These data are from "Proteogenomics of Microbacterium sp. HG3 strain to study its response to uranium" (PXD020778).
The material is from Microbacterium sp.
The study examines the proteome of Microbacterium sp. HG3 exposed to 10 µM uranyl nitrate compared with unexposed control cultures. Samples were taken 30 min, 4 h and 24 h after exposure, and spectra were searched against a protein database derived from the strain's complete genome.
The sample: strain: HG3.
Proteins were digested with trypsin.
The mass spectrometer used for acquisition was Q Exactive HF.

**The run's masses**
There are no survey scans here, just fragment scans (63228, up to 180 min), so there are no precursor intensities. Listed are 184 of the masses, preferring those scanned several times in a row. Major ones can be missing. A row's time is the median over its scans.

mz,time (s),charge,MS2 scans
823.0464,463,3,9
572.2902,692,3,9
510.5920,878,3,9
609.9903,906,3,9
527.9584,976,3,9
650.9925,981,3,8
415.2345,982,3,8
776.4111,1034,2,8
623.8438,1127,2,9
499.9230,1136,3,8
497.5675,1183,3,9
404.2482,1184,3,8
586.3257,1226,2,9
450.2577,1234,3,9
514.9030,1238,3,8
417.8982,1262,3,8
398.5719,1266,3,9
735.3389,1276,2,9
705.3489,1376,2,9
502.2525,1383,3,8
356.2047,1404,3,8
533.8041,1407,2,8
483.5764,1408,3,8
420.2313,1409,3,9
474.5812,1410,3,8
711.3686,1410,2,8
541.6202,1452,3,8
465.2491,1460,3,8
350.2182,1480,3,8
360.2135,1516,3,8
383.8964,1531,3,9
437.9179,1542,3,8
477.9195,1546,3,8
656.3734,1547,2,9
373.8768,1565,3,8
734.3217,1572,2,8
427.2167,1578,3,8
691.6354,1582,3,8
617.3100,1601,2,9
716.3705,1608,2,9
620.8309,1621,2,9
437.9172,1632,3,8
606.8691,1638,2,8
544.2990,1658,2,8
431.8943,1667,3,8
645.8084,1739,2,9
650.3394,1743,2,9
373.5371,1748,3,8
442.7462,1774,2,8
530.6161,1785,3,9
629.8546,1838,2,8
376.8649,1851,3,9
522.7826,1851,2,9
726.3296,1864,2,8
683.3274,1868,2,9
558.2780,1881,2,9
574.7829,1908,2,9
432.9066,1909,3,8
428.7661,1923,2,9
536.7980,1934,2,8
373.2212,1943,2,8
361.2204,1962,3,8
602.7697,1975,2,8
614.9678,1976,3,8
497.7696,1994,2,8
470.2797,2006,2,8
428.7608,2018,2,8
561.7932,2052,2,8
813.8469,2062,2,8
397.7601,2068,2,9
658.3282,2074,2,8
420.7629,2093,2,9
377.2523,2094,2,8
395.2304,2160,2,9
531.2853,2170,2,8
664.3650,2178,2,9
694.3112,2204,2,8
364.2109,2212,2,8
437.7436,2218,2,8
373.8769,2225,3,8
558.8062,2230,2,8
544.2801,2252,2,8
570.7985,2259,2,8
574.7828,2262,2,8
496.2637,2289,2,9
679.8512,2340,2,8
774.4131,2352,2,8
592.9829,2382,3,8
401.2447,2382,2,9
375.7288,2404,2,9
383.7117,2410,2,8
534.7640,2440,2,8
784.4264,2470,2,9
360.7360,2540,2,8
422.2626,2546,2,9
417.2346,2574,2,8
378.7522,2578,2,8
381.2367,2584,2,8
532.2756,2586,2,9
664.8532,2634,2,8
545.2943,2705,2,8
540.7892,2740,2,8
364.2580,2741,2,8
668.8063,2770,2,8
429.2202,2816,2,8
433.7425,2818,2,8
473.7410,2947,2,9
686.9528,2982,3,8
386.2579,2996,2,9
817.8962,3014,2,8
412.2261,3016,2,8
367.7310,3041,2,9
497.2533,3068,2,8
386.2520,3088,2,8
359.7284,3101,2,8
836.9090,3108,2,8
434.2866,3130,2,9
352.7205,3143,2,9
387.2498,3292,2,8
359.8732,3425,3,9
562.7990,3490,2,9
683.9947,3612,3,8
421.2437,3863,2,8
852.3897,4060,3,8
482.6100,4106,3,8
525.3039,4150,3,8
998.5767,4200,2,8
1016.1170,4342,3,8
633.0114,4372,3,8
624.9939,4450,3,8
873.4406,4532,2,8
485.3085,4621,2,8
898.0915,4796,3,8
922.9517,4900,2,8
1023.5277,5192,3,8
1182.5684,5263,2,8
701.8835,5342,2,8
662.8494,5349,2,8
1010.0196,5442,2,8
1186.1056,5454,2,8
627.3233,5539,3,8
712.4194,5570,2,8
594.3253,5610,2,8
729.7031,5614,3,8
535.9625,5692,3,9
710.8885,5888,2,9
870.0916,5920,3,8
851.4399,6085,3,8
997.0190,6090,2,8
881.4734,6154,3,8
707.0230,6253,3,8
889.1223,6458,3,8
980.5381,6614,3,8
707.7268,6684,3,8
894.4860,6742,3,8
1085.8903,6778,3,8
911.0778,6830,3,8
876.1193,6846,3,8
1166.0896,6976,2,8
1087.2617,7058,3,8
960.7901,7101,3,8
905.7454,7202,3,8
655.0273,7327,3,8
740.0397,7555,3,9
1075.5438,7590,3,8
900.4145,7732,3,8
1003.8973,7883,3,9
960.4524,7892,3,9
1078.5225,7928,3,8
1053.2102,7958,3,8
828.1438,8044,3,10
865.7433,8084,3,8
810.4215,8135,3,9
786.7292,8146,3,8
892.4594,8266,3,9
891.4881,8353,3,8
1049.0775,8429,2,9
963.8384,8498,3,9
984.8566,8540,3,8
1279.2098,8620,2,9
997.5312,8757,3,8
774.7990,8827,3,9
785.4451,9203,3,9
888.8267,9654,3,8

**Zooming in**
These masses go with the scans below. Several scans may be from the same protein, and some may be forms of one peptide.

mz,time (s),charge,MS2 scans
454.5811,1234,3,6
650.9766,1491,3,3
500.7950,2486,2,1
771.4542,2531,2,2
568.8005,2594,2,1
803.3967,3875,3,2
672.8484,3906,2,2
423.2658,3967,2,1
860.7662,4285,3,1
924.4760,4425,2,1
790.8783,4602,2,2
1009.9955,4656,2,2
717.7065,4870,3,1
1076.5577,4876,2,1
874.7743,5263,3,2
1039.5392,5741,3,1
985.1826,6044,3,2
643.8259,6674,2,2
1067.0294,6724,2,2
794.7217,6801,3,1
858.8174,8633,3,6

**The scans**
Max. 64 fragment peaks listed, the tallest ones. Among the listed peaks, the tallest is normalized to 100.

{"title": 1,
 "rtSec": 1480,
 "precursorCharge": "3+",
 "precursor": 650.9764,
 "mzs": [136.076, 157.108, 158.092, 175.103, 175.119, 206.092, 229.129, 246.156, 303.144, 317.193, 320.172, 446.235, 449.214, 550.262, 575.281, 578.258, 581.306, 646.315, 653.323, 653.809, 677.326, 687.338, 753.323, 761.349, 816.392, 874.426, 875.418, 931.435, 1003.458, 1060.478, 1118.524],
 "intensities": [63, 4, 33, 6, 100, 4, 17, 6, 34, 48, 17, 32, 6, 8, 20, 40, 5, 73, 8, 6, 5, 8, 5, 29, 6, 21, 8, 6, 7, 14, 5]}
Ions assigned: imm(Y) at 136.08; y1-H2O at 157.11; y1-NH3 at 158.09; y1 at 175.12; y2-NH3 at 229.13; y2 at 246.16; b2-NH3 at 303.14; y3 at 317.19; b2 at 320.17; y4 at 446.24; b3 at 449.21; a4 at 550.26; y5 at 575.28; b4 at 578.26; y6 at 646.32; b5 at 677.33; y12^2 at 687.34; y7 at 761.35; y8 at 874.43; b7-NH3 at 931.44; b8-NH3 at 1060.48
Candidates, best first:
* YREEVRDELDAEEAAR, probability 99%
Protein: Uncharacterized protein (PWF71_11355, A0AAJ5SK50, Microbacterium maritypicum)

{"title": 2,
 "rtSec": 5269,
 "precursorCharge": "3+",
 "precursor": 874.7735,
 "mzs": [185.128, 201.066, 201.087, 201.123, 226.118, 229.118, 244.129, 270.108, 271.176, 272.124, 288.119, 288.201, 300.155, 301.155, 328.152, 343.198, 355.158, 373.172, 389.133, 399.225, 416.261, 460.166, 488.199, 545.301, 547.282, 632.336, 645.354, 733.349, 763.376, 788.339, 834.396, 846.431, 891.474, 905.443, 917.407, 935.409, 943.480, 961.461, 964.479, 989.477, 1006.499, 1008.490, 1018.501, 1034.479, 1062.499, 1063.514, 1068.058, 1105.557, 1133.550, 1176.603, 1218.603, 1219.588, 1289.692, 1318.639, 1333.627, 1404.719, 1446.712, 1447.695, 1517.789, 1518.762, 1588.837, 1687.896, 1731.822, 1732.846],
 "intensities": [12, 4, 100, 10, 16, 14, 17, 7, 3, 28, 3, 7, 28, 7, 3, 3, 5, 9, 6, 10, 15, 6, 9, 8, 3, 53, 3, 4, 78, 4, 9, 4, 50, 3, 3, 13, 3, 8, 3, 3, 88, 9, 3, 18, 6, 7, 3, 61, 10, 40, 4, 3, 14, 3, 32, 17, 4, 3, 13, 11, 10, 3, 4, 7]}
Ions assigned: int. AL at 185.13; b2 at 201.09; int. LD-CO at 201.12; int. LD at 229.12; a3 at 244.13; int. ATD-H2O at 270.11; y2-NH3 at 271.18; b3 at 272.12; int. ATD at 288.12; y2 at 288.20; int. ALD at 300.16; int. VDK at 343.20; b4-H2O at 355.16; b4 at 373.17; int. TDGD at 389.13; int. VALD at 399.23; y3 at 416.26; b5 at 488.20; y4 at 545.30; y5 at 632.34; y11^2 at 645.35; y6 at 763.38; b8 at 788.34; y7 at 891.47; b9-H2O at 917.41; b9 at 935.41; y8-NH3 at 989.48; y8 at 1006.50; b10 at 1034.48; y19^2 at 1068.06; y9 at 1105.56; y10 at 1176.60; b12 at 1218.60; y11 at 1289.69; b13 at 1333.63; y12 at 1404.72; b14 at 1446.71; y13 at 1517.79; y14 at 1588.84; y15 at 1687.90; b17 at 1731.82
Candidates, best first:
* AEATDGDKFVALDLAVDKMSEQLR, probability 99%
Protein: Ribosome hibernation promoting factor (raiA, A0AAD3X458, Microbacterium maritypicum)

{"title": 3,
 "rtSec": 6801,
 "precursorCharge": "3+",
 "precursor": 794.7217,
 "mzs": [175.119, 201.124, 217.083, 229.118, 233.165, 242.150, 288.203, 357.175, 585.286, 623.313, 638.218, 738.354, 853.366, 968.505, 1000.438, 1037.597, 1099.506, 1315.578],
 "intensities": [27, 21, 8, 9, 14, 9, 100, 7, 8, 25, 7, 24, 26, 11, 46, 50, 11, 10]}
Ions assigned: y1 at 175.12; a2 at 201.12; int. SE at 217.08; b2 at 229.12; int. LQ at 242.15; y2 at 288.20; b3 at 357.18; b5 at 585.29; y5 at 623.31; y7 at 853.37; b9 at 968.51; y8 at 1000.44; y9 at 1099.51; y11 at 1315.58
Candidates, best first:
* VEQEVLQAAVSEVFDDGYDIR, probability 99%

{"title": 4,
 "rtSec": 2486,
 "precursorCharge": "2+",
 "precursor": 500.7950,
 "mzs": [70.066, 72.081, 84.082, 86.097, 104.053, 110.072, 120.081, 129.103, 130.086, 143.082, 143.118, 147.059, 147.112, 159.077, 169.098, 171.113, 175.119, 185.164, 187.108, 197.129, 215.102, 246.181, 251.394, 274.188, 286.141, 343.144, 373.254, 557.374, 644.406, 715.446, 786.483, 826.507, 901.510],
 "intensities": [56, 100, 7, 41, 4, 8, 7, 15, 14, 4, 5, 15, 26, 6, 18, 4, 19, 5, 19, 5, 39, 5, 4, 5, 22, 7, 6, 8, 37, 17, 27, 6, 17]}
Ions assigned: imm(V) at 72.08; imm(L/I) at 86.10; int. AA at 143.08; int. AS at 159.08; y1 at 175.12; a2 at 187.11; b2 at 215.10; y2 at 274.19; b3 at 286.14; y3 at 373.25; y5 at 557.37; y6 at 644.41; y7 at 715.45; y8 at 786.48; y9 at 901.51
Candidates, best first:
* VDAASALVVR, probability 99%
Protein: LacI family transcriptional regulator (NMQ05_14165, A0ACD4B4G4, Microbacterium maritypicum)

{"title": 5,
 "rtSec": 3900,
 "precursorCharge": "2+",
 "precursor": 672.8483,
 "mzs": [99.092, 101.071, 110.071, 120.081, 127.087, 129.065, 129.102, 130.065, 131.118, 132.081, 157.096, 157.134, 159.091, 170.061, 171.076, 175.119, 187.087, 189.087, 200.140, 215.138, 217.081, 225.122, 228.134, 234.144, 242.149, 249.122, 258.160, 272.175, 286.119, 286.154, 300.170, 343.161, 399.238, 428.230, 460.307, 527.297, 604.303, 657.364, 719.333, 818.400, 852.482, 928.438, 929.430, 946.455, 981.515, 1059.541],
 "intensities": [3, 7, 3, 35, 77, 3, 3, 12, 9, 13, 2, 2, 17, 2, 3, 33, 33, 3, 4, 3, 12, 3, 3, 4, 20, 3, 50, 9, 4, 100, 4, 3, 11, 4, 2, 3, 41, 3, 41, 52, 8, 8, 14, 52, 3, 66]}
Ions assigned: imm(Q) at 101.07; imm(W) at 159.09; y1 at 175.12; int. QV-CO at 200.14; int. QV at 228.13; int. LQ at 242.15; a2 at 258.16; int. WL-CO at 272.18; b2 at 286.15; int. WL at 300.17; int. QVD at 343.16; b3 at 399.24; int. WLQ at 428.23; b4 at 527.30; y6 at 604.30; y7 at 719.33; y8 at 818.40; y9-H2O at 928.44; y9-NH3 at 929.43; y9 at 946.46; y10 at 1059.54
Candidates, best first:
* VWLQVDGGISDR, probability 99%

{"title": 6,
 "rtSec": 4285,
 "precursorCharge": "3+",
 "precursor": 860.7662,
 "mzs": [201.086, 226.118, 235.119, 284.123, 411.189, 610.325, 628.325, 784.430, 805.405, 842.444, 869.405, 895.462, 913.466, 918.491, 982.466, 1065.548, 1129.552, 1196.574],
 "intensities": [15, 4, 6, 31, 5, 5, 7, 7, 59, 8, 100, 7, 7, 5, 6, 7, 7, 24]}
Ions assigned: b2 at 201.09; int. PH at 235.12; int. PAD at 284.12; b4-H2O at 411.19; b6-H2O at 610.33; b6 at 628.33; b8 at 784.43; y7-CH4SO at 805.41; y7 at 869.41; b9-H2O at 895.46; b9 at 913.47; y8-CH4SO at 918.49; y9-CH4SO at 1065.55; y9 at 1129.55; b12 at 1196.57
Candidates, best first:
* EALDKAGVEPADIAAFIPHQANM[+15.9949]R, probability 90%

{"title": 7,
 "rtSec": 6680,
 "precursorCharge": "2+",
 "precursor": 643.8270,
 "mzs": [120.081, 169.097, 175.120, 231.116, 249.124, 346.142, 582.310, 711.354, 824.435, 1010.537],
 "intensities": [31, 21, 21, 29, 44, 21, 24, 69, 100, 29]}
Ions assigned: imm(F) at 120.08; y1 at 175.12; a2 at 249.12; b3-H2O at 346.14; y4 at 582.31; y5 at 711.35; y6 at 824.44; y8 at 1010.54
Candidates, best first:
* EFSVLEYLMR, probability 99%
Protein: Response regulator transcription factor (NMQ05_17810, A0ACD4B5T8, Microbacterium maritypicum)

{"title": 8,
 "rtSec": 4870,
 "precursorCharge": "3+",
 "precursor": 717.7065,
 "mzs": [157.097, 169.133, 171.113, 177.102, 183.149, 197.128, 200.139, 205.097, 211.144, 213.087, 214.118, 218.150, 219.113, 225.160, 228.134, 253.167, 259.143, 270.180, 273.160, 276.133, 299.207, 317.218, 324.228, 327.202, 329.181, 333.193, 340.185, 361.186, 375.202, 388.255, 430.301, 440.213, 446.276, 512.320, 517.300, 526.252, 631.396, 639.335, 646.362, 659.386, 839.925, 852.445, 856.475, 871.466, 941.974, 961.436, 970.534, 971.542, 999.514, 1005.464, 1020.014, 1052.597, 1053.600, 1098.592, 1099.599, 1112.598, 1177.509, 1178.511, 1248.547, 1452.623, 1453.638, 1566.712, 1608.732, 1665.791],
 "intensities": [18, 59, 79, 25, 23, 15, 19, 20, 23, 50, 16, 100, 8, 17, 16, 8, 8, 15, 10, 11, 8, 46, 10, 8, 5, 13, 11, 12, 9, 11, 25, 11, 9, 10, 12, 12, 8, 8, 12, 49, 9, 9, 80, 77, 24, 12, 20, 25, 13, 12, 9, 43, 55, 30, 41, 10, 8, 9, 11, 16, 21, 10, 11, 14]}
Ions assigned: b2 at 171.11; y2-H2O at 200.14; y2 at 218.15; b3 at 270.18; y3-H2O at 299.21; y3 at 317.22; b4 at 327.20; y4 at 430.30
Candidates, best first:
* IGVGFAGDLRDEGFATDIVAK, probability 90%

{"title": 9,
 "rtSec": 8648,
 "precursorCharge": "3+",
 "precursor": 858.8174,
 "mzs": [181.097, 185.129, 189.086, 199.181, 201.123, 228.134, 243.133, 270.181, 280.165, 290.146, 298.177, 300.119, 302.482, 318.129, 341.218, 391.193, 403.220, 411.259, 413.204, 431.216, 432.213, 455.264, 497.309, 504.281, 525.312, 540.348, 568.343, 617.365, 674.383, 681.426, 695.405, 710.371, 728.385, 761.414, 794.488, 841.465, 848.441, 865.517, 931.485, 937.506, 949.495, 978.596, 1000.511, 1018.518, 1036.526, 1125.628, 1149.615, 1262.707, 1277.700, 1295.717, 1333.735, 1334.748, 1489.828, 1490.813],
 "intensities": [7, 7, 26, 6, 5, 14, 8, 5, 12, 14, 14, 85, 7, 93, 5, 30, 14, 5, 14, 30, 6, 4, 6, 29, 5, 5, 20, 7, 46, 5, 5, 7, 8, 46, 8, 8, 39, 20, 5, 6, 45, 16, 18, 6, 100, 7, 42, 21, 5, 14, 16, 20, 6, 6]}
Ions assigned: nothing assigned
Candidates, best first: no peptide assigned

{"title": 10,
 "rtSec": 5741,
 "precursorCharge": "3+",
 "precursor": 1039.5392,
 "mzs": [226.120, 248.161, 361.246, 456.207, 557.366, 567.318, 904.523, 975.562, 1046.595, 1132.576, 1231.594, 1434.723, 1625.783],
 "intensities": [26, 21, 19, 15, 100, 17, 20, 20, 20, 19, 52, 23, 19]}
Ions assigned: int. PQ at 226.12; y2 at 248.16; y3 at 361.25; y5 at 557.37; int. PLLQD at 567.32; y8 at 904.52; y9 at 975.56; y10 at 1046.60; b11 at 1231.59; y13 at 1434.72
Candidates, best first:
* SESPQEFKGQIPLLQDC[+57.0215]LAAM[+15.9949]SIPVLTK, probability 90%

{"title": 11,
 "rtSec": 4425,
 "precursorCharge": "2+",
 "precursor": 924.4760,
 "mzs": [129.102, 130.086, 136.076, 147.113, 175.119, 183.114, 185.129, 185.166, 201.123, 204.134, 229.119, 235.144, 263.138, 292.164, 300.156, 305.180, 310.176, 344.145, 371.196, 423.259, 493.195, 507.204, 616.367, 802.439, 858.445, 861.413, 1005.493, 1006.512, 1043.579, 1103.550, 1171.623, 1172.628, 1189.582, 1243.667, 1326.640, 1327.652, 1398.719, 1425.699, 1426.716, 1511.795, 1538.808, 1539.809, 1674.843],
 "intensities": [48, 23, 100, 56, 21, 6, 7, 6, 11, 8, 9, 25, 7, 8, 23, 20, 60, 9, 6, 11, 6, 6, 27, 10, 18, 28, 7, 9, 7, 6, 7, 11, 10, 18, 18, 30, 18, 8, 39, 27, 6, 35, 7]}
Ions assigned: y1-H2O at 129.10; y1-NH3 at 130.09; imm(Y) at 136.08; y1 at 147.11; y2 at 204.13; a2 at 235.14; b2 at 263.14; int. DLA at 300.16; y3 at 305.18; int. DDL at 344.15; b4 at 493.20; y6 at 616.37; y8 at 802.44; y10 at 1043.58; b11 at 1103.55; y12 at 1171.62
Candidates, best first:
* YVDDLAGALQGEPTITGK, probability 99%
Another precursor seems to contribute: RLYPNVDFYTGVIYK (2+), giving y2 at 310.18; y3 at 423.26; b7 at 858.45; b11 at 1326.64; b13 at 1538.81

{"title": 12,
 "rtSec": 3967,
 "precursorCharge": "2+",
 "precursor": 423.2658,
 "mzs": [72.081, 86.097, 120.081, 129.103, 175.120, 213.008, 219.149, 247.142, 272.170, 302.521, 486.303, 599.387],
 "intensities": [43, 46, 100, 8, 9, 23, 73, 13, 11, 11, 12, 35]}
Ions assigned: imm(V) at 72.08; imm(L/I) at 86.10; imm(F) at 120.08; y1 at 175.12; a2 at 219.15; b2 at 247.14; y2 at 272.17; y4 at 486.30; y5 at 599.39
Candidates, best first:
* FVLTIPR, probability 70%
* FVLTLPR, probability 30%
Leucine and isoleucine cannot be told apart here.
Protein: Sensor histidine kinase MtrB (F6W70_05975, A0AAD3X467, Microbacterium maritypicum)

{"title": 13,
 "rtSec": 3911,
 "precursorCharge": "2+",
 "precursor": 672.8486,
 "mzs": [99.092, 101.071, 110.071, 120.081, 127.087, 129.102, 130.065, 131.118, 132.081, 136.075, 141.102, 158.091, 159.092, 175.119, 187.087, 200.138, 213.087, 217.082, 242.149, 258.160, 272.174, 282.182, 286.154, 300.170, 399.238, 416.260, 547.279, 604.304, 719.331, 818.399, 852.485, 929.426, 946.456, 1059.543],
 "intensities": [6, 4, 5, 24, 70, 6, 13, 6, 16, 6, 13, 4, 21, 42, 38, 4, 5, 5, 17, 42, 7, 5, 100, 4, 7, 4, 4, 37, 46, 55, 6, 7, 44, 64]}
The same precursor as scan 5 and at about the same time. Recurring here: scan 5's b2, b3, y1, y6, y7, y8, y9 and y10.
Ions assigned: imm(Q) at 101.07; y1-NH3 at 158.09; imm(W) at 159.09; y1 at 175.12; int. LQ at 242.15; a2 at 258.16; int. WL-CO at 272.17; b2 at 286.15; int. WL at 300.17; b3 at 399.24; y5 at 547.28; y6 at 604.30; y7 at 719.33; y8 at 818.40; y9-NH3 at 929.43; y9 at 946.46; y10 at 1059.54
Candidates, best first:
* VWLQVDGGISDR, probability 99%

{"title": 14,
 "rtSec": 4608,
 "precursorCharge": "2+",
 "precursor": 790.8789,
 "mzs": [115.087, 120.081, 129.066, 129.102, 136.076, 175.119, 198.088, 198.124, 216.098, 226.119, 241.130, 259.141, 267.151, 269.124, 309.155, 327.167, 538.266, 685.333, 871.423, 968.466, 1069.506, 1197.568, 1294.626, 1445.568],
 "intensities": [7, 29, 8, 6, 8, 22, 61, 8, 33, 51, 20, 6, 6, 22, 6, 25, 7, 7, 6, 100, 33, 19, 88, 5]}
Ions assigned: imm(F) at 120.08; b2 at 129.07; y1 at 175.12; b3-H2O at 198.09; int. PQ-CO at 198.12; b3 at 216.10; int. PQ at 226.12; b4-H2O at 269.12; int. PQT-H2O at 309.16; int. PQT at 327.17; y4 at 538.27; y5 at 685.33; y6 at 871.42; y7 at 968.47; y8 at 1069.51; y9 at 1197.57; y10 at 1294.63
Candidates, best first:
* AGSAPQTPWFFSER, probability 99%

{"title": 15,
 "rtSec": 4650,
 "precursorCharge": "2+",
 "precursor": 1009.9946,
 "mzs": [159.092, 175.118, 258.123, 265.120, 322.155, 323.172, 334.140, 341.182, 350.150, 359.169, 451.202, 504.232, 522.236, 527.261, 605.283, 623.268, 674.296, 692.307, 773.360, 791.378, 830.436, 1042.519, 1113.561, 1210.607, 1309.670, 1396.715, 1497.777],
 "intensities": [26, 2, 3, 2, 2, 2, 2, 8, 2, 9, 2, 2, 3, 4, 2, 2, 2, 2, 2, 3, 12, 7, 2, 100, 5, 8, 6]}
Ions assigned: imm(W) at 159.09; y1 at 175.12; int. AW at 258.12; int. YT at 265.12; int. WY-CO at 322.16; int. WY at 350.15; b3 at 359.17; int. WYT at 451.20; b4-H2O at 504.23; b4 at 522.24; b5-H2O at 605.28; b6-H2O at 692.31; b7-H2O at 791.38; y8 at 830.44; y10 at 1042.52; y11 at 1113.56; y12 at 1210.61; y13 at 1309.67; y14 at 1396.72; y15 at 1497.78
Candidates, best first:
* TAWYTSVPAPDGVAAEVER, probability 80%
* TAWYTSVPAPDGVAAEIDR, probability 10%
More than one sequence is compatible with the scan.

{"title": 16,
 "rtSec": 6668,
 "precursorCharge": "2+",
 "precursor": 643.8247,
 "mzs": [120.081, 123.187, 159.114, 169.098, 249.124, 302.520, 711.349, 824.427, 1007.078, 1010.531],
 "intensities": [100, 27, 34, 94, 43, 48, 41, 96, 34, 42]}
The same precursor as scan 7 and at about the same time. The peaks in common include that scan's y5, y6 and y8.
Ions assigned: imm(F) at 120.08; a2 at 249.12; y5 at 711.35; y6 at 824.43; y8 at 1010.53
Candidates, best first:
* EFSVLEYLMR, probability 90%
Protein: Response regulator transcription factor (NMQ05_17810, A0ACD4B5T8, Microbacterium maritypicum)

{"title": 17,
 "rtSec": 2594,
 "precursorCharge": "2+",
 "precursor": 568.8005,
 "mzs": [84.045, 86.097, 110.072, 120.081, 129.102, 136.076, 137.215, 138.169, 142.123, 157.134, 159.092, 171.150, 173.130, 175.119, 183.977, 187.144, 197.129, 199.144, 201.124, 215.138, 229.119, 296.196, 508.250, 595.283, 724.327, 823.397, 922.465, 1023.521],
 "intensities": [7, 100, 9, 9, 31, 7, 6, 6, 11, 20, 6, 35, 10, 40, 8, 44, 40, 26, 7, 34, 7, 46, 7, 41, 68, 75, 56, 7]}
Ions assigned: imm(E-H2O) at 84.05; imm(L/I) at 86.10; imm(F) at 120.08; int. VV-CO at 171.15; int. TV-CO at 173.13; y1 at 175.12; a2 at 187.14; b2-H2O at 197.13; int. VV at 199.14; int. TV at 201.12; b2 at 215.14; int. VE at 229.12; b3-H2O at 296.20; y4 at 508.25; y5 at 595.28; y6 at 724.33; y7 at 823.40; y8 at 922.47; y9 at 1023.52
Candidates, best first:
* LTVVESGFER, probability 99%
Protein: Activator of Hsp90 ATPase homologue 1/2-like C-terminal domain-containing protein (MLI01_24950, A0A4Y4BAY9, Microbacterium maritypicum)

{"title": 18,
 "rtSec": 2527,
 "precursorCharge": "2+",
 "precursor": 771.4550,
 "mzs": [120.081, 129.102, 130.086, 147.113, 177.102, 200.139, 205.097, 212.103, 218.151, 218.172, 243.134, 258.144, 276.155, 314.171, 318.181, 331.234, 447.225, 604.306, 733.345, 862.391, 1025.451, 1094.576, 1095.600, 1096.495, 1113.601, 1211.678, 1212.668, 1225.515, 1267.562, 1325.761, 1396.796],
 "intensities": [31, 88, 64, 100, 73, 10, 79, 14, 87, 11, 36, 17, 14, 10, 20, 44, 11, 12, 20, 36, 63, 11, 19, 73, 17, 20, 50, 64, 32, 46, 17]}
Ions assigned: nothing assigned
Candidates, best first: unidentified

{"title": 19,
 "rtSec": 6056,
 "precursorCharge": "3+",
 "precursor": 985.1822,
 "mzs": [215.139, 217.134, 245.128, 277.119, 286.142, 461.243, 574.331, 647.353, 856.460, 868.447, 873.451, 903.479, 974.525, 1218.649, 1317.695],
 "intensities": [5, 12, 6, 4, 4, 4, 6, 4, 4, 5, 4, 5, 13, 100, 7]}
Ions assigned: b2 at 215.14; int. PF-CO at 217.13; int. PF at 245.13; y5 at 461.24; y6 at 574.33; b9 at 873.45; y9 at 903.48; y10 at 974.53; y12 at 1218.65; y13 at 1317.70
Candidates, best first:
* ITSTNAATLYVTSGGAQVPFATLDLSGAAR, probability 90%

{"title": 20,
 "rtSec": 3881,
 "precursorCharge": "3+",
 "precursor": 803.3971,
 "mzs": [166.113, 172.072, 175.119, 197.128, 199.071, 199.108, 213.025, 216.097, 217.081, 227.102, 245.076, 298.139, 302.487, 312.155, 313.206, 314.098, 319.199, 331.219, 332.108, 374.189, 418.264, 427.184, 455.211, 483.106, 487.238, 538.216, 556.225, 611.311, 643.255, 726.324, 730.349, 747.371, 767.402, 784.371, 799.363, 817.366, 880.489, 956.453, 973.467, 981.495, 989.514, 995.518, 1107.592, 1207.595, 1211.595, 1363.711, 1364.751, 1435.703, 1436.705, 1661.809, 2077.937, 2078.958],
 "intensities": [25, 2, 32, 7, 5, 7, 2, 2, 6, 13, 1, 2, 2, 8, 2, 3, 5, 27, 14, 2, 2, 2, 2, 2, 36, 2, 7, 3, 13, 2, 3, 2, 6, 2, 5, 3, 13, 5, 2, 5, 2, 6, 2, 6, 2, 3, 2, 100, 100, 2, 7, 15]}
Ions assigned: y2^2 at 166.11; y1 at 175.12; a2 at 197.13; int. SE-H2O at 199.07; int. PE-CO at 199.11; int. SE at 217.08; int. PE at 227.10; int. ED at 245.08; int. PEA at 298.14; b3 at 312.16; y2-H2O at 313.21; int. SED-H2O at 314.10; y2 at 331.22; int. SED at 332.11; y6^2 at 374.19; int. PEAE at 427.18; int. PEID at 455.21; y8^2 at 487.24; b5-H2O at 538.22; b5 at 556.23; int. PEAETD at 643.26; b7 at 726.32; y6-NH3 at 730.35; y6 at 747.37; y8 at 973.47; b9 at 981.50; b11 at 1207.60; b13 at 1435.70; b13 iso1 at 1436.71; b15 at 1661.81; b19 at 2077.94
Candidates, best first:
* [-17.0265]-QISEDLGVRPEIDPEAETDRR, probability 90%

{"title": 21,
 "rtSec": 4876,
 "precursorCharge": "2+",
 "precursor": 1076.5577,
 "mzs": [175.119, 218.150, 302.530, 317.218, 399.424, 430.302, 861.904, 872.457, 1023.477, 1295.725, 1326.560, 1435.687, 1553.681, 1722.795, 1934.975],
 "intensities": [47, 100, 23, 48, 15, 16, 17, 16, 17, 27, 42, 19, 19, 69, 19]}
Ions assigned: nothing assigned
Candidates, best first: not identified

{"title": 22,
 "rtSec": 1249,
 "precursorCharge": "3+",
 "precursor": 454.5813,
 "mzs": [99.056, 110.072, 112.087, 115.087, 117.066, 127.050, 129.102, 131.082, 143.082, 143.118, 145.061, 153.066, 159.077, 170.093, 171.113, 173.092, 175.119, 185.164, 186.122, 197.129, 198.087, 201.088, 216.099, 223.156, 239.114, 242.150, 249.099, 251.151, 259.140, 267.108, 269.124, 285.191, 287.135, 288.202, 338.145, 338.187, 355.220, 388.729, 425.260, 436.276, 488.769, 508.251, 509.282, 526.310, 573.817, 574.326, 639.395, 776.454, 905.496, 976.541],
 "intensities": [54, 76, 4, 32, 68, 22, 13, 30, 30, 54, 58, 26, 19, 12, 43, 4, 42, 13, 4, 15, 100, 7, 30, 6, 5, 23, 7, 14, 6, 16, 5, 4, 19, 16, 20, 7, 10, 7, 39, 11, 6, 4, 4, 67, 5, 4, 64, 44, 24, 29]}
Ions assigned: imm(H) at 110.07; imm(R-NH3) at 112.09; int. AA-CO at 115.09; a2 at 117.07; b2-H2O at 127.05; int. SA-CO at 131.08; int. AA at 143.08; int. AV-CO at 143.12; b2 at 145.06; int. SA at 159.08; int. AV at 171.11; int. AE-CO at 173.09; y1 at 175.12; b3-H2O at 198.09; int. AE at 201.09; b3 at 216.10; int. HL-CO at 223.16; int. TH at 239.11; int. AAV at 242.15; int. EH-H2O at 249.10; int. HL at 251.15; a4 at 259.14; int. EH at 267.11; b4-H2O at 269.12; b4 at 287.14; y2 at 288.20; int. AEH at 338.15; y6^2 at 388.73; y3 at 425.26; y8^2 at 488.77; y4-NH3 at 509.28; y4 at 526.31; y10^2 at 573.82; y5 at 639.40; y6 at 776.45; y7 at 905.50; y8 at 976.54
Candidates, best first:
* GSAAVAEHLTHLR, probability 99%

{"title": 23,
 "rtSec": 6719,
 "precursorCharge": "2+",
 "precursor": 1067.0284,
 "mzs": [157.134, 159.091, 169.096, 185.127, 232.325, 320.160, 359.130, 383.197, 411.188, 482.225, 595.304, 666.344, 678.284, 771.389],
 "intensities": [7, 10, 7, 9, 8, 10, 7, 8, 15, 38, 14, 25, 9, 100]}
Ions assigned: int. IA-CO at 157.13; imm(W) at 159.09; int. AP at 169.10; int. IA at 185.13; int. YGV at 320.16; b3 at 359.13; int. PPSE at 411.19; int. PPSEA at 482.23; int. PPSEAL at 595.30; b6 at 678.28; y8 at 771.39
Candidates, best first:
* GWDYGVIALSTQAPPSEALAS, probability 60%
Protein: Ribosome hibernation promoting factor (raiA, A0AAD3X458, Microbacterium maritypicum), if the peptide is right

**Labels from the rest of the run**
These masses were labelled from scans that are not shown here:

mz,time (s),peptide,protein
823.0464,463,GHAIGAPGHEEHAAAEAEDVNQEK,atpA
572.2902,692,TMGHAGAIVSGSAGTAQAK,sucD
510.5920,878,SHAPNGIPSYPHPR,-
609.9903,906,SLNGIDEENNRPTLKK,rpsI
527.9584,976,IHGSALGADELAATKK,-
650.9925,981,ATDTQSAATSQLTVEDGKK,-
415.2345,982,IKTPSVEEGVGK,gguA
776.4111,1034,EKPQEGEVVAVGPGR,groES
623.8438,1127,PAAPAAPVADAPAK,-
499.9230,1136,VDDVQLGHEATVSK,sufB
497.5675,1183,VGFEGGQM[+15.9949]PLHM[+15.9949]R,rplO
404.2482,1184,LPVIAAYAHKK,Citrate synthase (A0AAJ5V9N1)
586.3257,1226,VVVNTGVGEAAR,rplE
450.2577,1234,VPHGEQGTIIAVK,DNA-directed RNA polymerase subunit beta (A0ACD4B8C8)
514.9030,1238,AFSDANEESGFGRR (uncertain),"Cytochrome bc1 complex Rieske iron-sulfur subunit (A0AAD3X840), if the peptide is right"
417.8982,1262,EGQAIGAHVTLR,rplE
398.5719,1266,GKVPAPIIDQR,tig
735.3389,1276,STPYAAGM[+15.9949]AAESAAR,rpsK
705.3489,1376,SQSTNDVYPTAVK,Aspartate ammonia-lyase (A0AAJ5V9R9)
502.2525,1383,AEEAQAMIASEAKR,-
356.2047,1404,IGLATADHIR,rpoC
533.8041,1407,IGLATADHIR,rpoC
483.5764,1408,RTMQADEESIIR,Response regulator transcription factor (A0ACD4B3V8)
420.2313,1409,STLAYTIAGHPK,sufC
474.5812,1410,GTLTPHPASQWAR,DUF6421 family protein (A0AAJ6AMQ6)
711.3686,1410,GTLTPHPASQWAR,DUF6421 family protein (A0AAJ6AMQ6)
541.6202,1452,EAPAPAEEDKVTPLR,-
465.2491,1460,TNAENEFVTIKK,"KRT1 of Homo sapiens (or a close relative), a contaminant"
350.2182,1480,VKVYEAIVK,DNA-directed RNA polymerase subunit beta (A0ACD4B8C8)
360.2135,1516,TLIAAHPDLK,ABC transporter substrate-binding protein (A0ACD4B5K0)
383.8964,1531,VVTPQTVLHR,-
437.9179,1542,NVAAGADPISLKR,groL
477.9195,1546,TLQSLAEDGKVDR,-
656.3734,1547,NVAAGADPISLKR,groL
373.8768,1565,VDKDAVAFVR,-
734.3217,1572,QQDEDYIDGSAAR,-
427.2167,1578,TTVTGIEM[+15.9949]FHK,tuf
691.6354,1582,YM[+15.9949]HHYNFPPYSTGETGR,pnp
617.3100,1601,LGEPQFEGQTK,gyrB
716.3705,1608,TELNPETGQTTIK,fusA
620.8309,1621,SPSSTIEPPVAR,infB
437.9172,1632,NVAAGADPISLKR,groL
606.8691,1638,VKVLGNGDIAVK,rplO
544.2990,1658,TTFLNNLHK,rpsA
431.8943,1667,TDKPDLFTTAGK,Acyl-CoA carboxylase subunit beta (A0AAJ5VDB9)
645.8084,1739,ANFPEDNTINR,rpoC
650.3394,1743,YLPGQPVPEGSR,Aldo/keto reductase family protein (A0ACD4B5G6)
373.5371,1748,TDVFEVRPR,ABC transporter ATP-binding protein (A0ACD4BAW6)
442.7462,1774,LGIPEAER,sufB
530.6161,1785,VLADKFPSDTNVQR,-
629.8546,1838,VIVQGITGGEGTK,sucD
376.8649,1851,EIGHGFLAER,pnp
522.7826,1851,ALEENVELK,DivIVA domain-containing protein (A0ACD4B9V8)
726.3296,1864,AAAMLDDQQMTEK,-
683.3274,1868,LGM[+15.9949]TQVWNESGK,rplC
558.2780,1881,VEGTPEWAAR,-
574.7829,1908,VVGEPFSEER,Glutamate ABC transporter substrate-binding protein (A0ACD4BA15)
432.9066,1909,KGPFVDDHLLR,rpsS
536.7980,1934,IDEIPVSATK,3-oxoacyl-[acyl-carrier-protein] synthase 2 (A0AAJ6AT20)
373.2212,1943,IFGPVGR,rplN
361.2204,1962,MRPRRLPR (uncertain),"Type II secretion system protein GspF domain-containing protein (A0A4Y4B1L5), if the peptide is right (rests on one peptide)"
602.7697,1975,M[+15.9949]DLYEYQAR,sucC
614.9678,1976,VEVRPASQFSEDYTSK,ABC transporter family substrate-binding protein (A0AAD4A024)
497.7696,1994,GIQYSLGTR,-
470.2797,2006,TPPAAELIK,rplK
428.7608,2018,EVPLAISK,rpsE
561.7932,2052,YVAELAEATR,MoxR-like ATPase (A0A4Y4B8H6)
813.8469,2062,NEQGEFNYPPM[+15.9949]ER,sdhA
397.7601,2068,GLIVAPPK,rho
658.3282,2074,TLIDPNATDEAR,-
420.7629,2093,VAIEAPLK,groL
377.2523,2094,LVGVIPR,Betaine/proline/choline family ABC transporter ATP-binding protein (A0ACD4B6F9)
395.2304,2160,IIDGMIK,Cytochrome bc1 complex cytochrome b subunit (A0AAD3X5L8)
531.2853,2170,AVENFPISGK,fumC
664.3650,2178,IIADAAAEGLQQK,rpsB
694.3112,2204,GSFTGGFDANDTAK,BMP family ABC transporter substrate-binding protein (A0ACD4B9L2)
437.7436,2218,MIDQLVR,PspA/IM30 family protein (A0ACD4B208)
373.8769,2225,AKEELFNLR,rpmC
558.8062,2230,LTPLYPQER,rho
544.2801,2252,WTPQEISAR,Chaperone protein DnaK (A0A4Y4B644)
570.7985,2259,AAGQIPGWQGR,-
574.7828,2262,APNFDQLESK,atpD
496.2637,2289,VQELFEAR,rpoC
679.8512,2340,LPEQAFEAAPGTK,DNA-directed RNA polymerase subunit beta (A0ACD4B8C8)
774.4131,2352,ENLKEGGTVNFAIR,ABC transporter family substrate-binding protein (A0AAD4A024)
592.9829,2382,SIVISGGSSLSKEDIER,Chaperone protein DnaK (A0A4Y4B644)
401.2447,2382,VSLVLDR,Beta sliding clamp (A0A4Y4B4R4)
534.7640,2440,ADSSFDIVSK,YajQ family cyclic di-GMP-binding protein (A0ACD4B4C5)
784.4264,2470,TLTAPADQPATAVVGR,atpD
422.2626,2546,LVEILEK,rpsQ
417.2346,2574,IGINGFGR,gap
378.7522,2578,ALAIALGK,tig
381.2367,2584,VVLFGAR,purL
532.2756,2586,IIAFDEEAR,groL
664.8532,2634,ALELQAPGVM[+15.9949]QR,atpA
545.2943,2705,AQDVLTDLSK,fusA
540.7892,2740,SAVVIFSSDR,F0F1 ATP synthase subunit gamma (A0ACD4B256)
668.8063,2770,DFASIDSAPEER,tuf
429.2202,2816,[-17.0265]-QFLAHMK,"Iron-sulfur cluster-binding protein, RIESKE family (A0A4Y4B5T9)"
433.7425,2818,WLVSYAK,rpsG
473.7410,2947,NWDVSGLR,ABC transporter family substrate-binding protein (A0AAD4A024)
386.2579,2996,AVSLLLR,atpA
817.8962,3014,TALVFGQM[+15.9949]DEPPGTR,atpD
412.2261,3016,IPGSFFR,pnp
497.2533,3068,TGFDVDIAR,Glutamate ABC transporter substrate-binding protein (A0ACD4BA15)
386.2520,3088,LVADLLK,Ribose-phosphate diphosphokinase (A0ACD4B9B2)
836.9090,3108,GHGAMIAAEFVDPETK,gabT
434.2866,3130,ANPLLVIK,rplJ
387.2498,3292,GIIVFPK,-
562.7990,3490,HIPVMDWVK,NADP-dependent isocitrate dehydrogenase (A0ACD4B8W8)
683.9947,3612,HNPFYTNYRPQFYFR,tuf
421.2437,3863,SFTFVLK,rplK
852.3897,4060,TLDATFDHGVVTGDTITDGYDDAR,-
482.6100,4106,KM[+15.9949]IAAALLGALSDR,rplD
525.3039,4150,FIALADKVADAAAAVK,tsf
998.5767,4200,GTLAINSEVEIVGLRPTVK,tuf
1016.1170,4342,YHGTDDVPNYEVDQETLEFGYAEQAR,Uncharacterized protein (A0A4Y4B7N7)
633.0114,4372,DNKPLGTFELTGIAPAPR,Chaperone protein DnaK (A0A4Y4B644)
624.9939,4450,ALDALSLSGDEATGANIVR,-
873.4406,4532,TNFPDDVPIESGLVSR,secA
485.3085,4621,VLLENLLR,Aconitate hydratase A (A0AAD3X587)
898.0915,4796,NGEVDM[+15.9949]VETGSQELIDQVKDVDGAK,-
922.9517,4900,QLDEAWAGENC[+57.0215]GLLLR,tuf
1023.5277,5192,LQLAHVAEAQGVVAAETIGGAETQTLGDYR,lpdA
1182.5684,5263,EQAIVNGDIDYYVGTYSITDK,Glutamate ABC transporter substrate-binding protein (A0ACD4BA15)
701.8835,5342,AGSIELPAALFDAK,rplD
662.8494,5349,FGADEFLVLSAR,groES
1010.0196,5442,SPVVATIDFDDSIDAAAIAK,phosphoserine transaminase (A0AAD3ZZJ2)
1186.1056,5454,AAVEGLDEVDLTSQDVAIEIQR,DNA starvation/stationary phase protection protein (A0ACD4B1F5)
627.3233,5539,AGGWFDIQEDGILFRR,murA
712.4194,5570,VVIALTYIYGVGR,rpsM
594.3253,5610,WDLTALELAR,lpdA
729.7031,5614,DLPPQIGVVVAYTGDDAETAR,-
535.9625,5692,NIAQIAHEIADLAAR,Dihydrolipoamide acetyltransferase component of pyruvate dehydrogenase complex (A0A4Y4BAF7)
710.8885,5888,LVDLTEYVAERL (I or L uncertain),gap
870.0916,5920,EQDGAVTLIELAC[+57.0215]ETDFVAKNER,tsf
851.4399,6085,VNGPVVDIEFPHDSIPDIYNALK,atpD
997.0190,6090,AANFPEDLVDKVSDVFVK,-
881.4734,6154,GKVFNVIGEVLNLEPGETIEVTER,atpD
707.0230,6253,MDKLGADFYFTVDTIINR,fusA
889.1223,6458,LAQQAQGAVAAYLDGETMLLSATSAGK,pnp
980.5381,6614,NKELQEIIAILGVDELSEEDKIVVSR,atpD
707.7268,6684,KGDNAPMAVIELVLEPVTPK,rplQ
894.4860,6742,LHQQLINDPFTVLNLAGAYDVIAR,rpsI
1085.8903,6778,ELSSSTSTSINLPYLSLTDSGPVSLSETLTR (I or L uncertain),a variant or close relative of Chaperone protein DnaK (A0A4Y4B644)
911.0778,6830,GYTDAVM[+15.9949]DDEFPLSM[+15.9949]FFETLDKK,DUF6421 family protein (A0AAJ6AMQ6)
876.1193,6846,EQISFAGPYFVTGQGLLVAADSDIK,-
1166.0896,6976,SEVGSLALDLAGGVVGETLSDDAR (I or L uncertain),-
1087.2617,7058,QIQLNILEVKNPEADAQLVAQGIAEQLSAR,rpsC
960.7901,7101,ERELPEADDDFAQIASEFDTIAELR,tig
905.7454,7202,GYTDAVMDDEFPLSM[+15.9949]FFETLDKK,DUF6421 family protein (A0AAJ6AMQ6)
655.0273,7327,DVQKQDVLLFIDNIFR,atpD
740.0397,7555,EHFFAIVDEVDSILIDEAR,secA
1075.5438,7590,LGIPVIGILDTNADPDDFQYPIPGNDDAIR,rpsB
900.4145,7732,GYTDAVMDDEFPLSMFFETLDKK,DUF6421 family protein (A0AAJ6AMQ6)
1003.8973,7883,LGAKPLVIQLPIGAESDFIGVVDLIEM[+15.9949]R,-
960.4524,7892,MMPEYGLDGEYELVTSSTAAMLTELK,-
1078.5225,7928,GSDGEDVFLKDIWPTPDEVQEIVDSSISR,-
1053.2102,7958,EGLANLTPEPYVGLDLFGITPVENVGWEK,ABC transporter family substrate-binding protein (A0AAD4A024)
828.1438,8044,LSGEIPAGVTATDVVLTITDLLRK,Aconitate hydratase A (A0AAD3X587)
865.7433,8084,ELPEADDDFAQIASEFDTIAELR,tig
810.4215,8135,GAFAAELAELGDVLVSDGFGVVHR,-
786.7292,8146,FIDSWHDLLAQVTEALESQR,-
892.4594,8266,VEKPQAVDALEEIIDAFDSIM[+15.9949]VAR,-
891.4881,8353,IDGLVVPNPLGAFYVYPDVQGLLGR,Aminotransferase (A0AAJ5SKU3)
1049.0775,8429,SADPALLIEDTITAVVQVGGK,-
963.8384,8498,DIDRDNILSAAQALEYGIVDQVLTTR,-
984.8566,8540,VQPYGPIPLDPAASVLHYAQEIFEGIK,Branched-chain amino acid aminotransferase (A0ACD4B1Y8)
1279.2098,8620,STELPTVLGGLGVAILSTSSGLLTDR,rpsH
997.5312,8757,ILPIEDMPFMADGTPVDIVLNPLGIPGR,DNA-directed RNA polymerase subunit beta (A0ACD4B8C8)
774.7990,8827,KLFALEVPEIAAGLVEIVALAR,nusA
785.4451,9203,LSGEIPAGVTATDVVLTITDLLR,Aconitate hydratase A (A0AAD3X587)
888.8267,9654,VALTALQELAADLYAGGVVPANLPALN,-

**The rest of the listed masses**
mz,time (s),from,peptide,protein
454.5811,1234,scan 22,GSAAVAEHLTHLR,-
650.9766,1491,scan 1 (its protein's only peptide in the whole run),YREEVRDELDAEEAAR,Uncharacterized protein (A0AAJ5SK50) (rests on one peptide)
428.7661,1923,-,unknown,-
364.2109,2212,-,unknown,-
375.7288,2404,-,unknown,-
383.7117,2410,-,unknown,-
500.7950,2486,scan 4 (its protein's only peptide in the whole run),VDAASALVVR,LacI family transcriptional regulator (A0ACD4B4G4) (rests on one peptide)
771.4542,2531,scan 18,unknown,-
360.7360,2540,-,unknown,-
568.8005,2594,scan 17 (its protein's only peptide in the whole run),LTVVESGFER,Activator of Hsp90 ATPase homologue 1/2-like C-terminal domain-containing protein (A0A4Y4BAY9) (rests on one peptide)
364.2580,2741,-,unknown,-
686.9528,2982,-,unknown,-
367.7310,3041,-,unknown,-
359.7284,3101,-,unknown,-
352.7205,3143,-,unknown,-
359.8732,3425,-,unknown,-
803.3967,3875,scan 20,[-17.0265]-QISEDLGVRPEIDPEAETDRR,-
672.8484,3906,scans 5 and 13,VWLQVDGGISDR,-
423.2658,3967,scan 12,FVLTIPR (I or L uncertain),Sensor histidine kinase MtrB (A0AAD3X467)
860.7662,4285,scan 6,EALDKAGVEPADIAAFIPHQANM[+15.9949]R,-
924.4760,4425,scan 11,YVDDLAGALQGEPTITGK,-
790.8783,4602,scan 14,AGSAPQTPWFFSER,-
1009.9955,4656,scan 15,TAWYTSVPAPDGVAAEVER (uncertain),-
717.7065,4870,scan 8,IGVGFAGDLRDEGFATDIVAK,-
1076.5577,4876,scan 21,unknown,-
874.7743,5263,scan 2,AEATDGDKFVALDLAVDKMSEQLR,raiA
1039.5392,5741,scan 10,SESPQEFKGQIPLLQDC[+57.0215]LAAM[+15.9949]SIPVLTK,-
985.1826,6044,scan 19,ITSTNAATLYVTSGGAQVPFATLDLSGAAR,-
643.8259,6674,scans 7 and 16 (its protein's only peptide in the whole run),EFSVLEYLMR,Response regulator transcription factor (A0ACD4B5T8) (rests on one peptide)
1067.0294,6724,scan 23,GWDYGVIALSTQAPPSEALAS (uncertain),"raiA, if the peptide is right"
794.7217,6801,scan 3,VEQEVLQAAVSEVFDDGYDIR,-
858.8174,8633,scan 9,unknown,-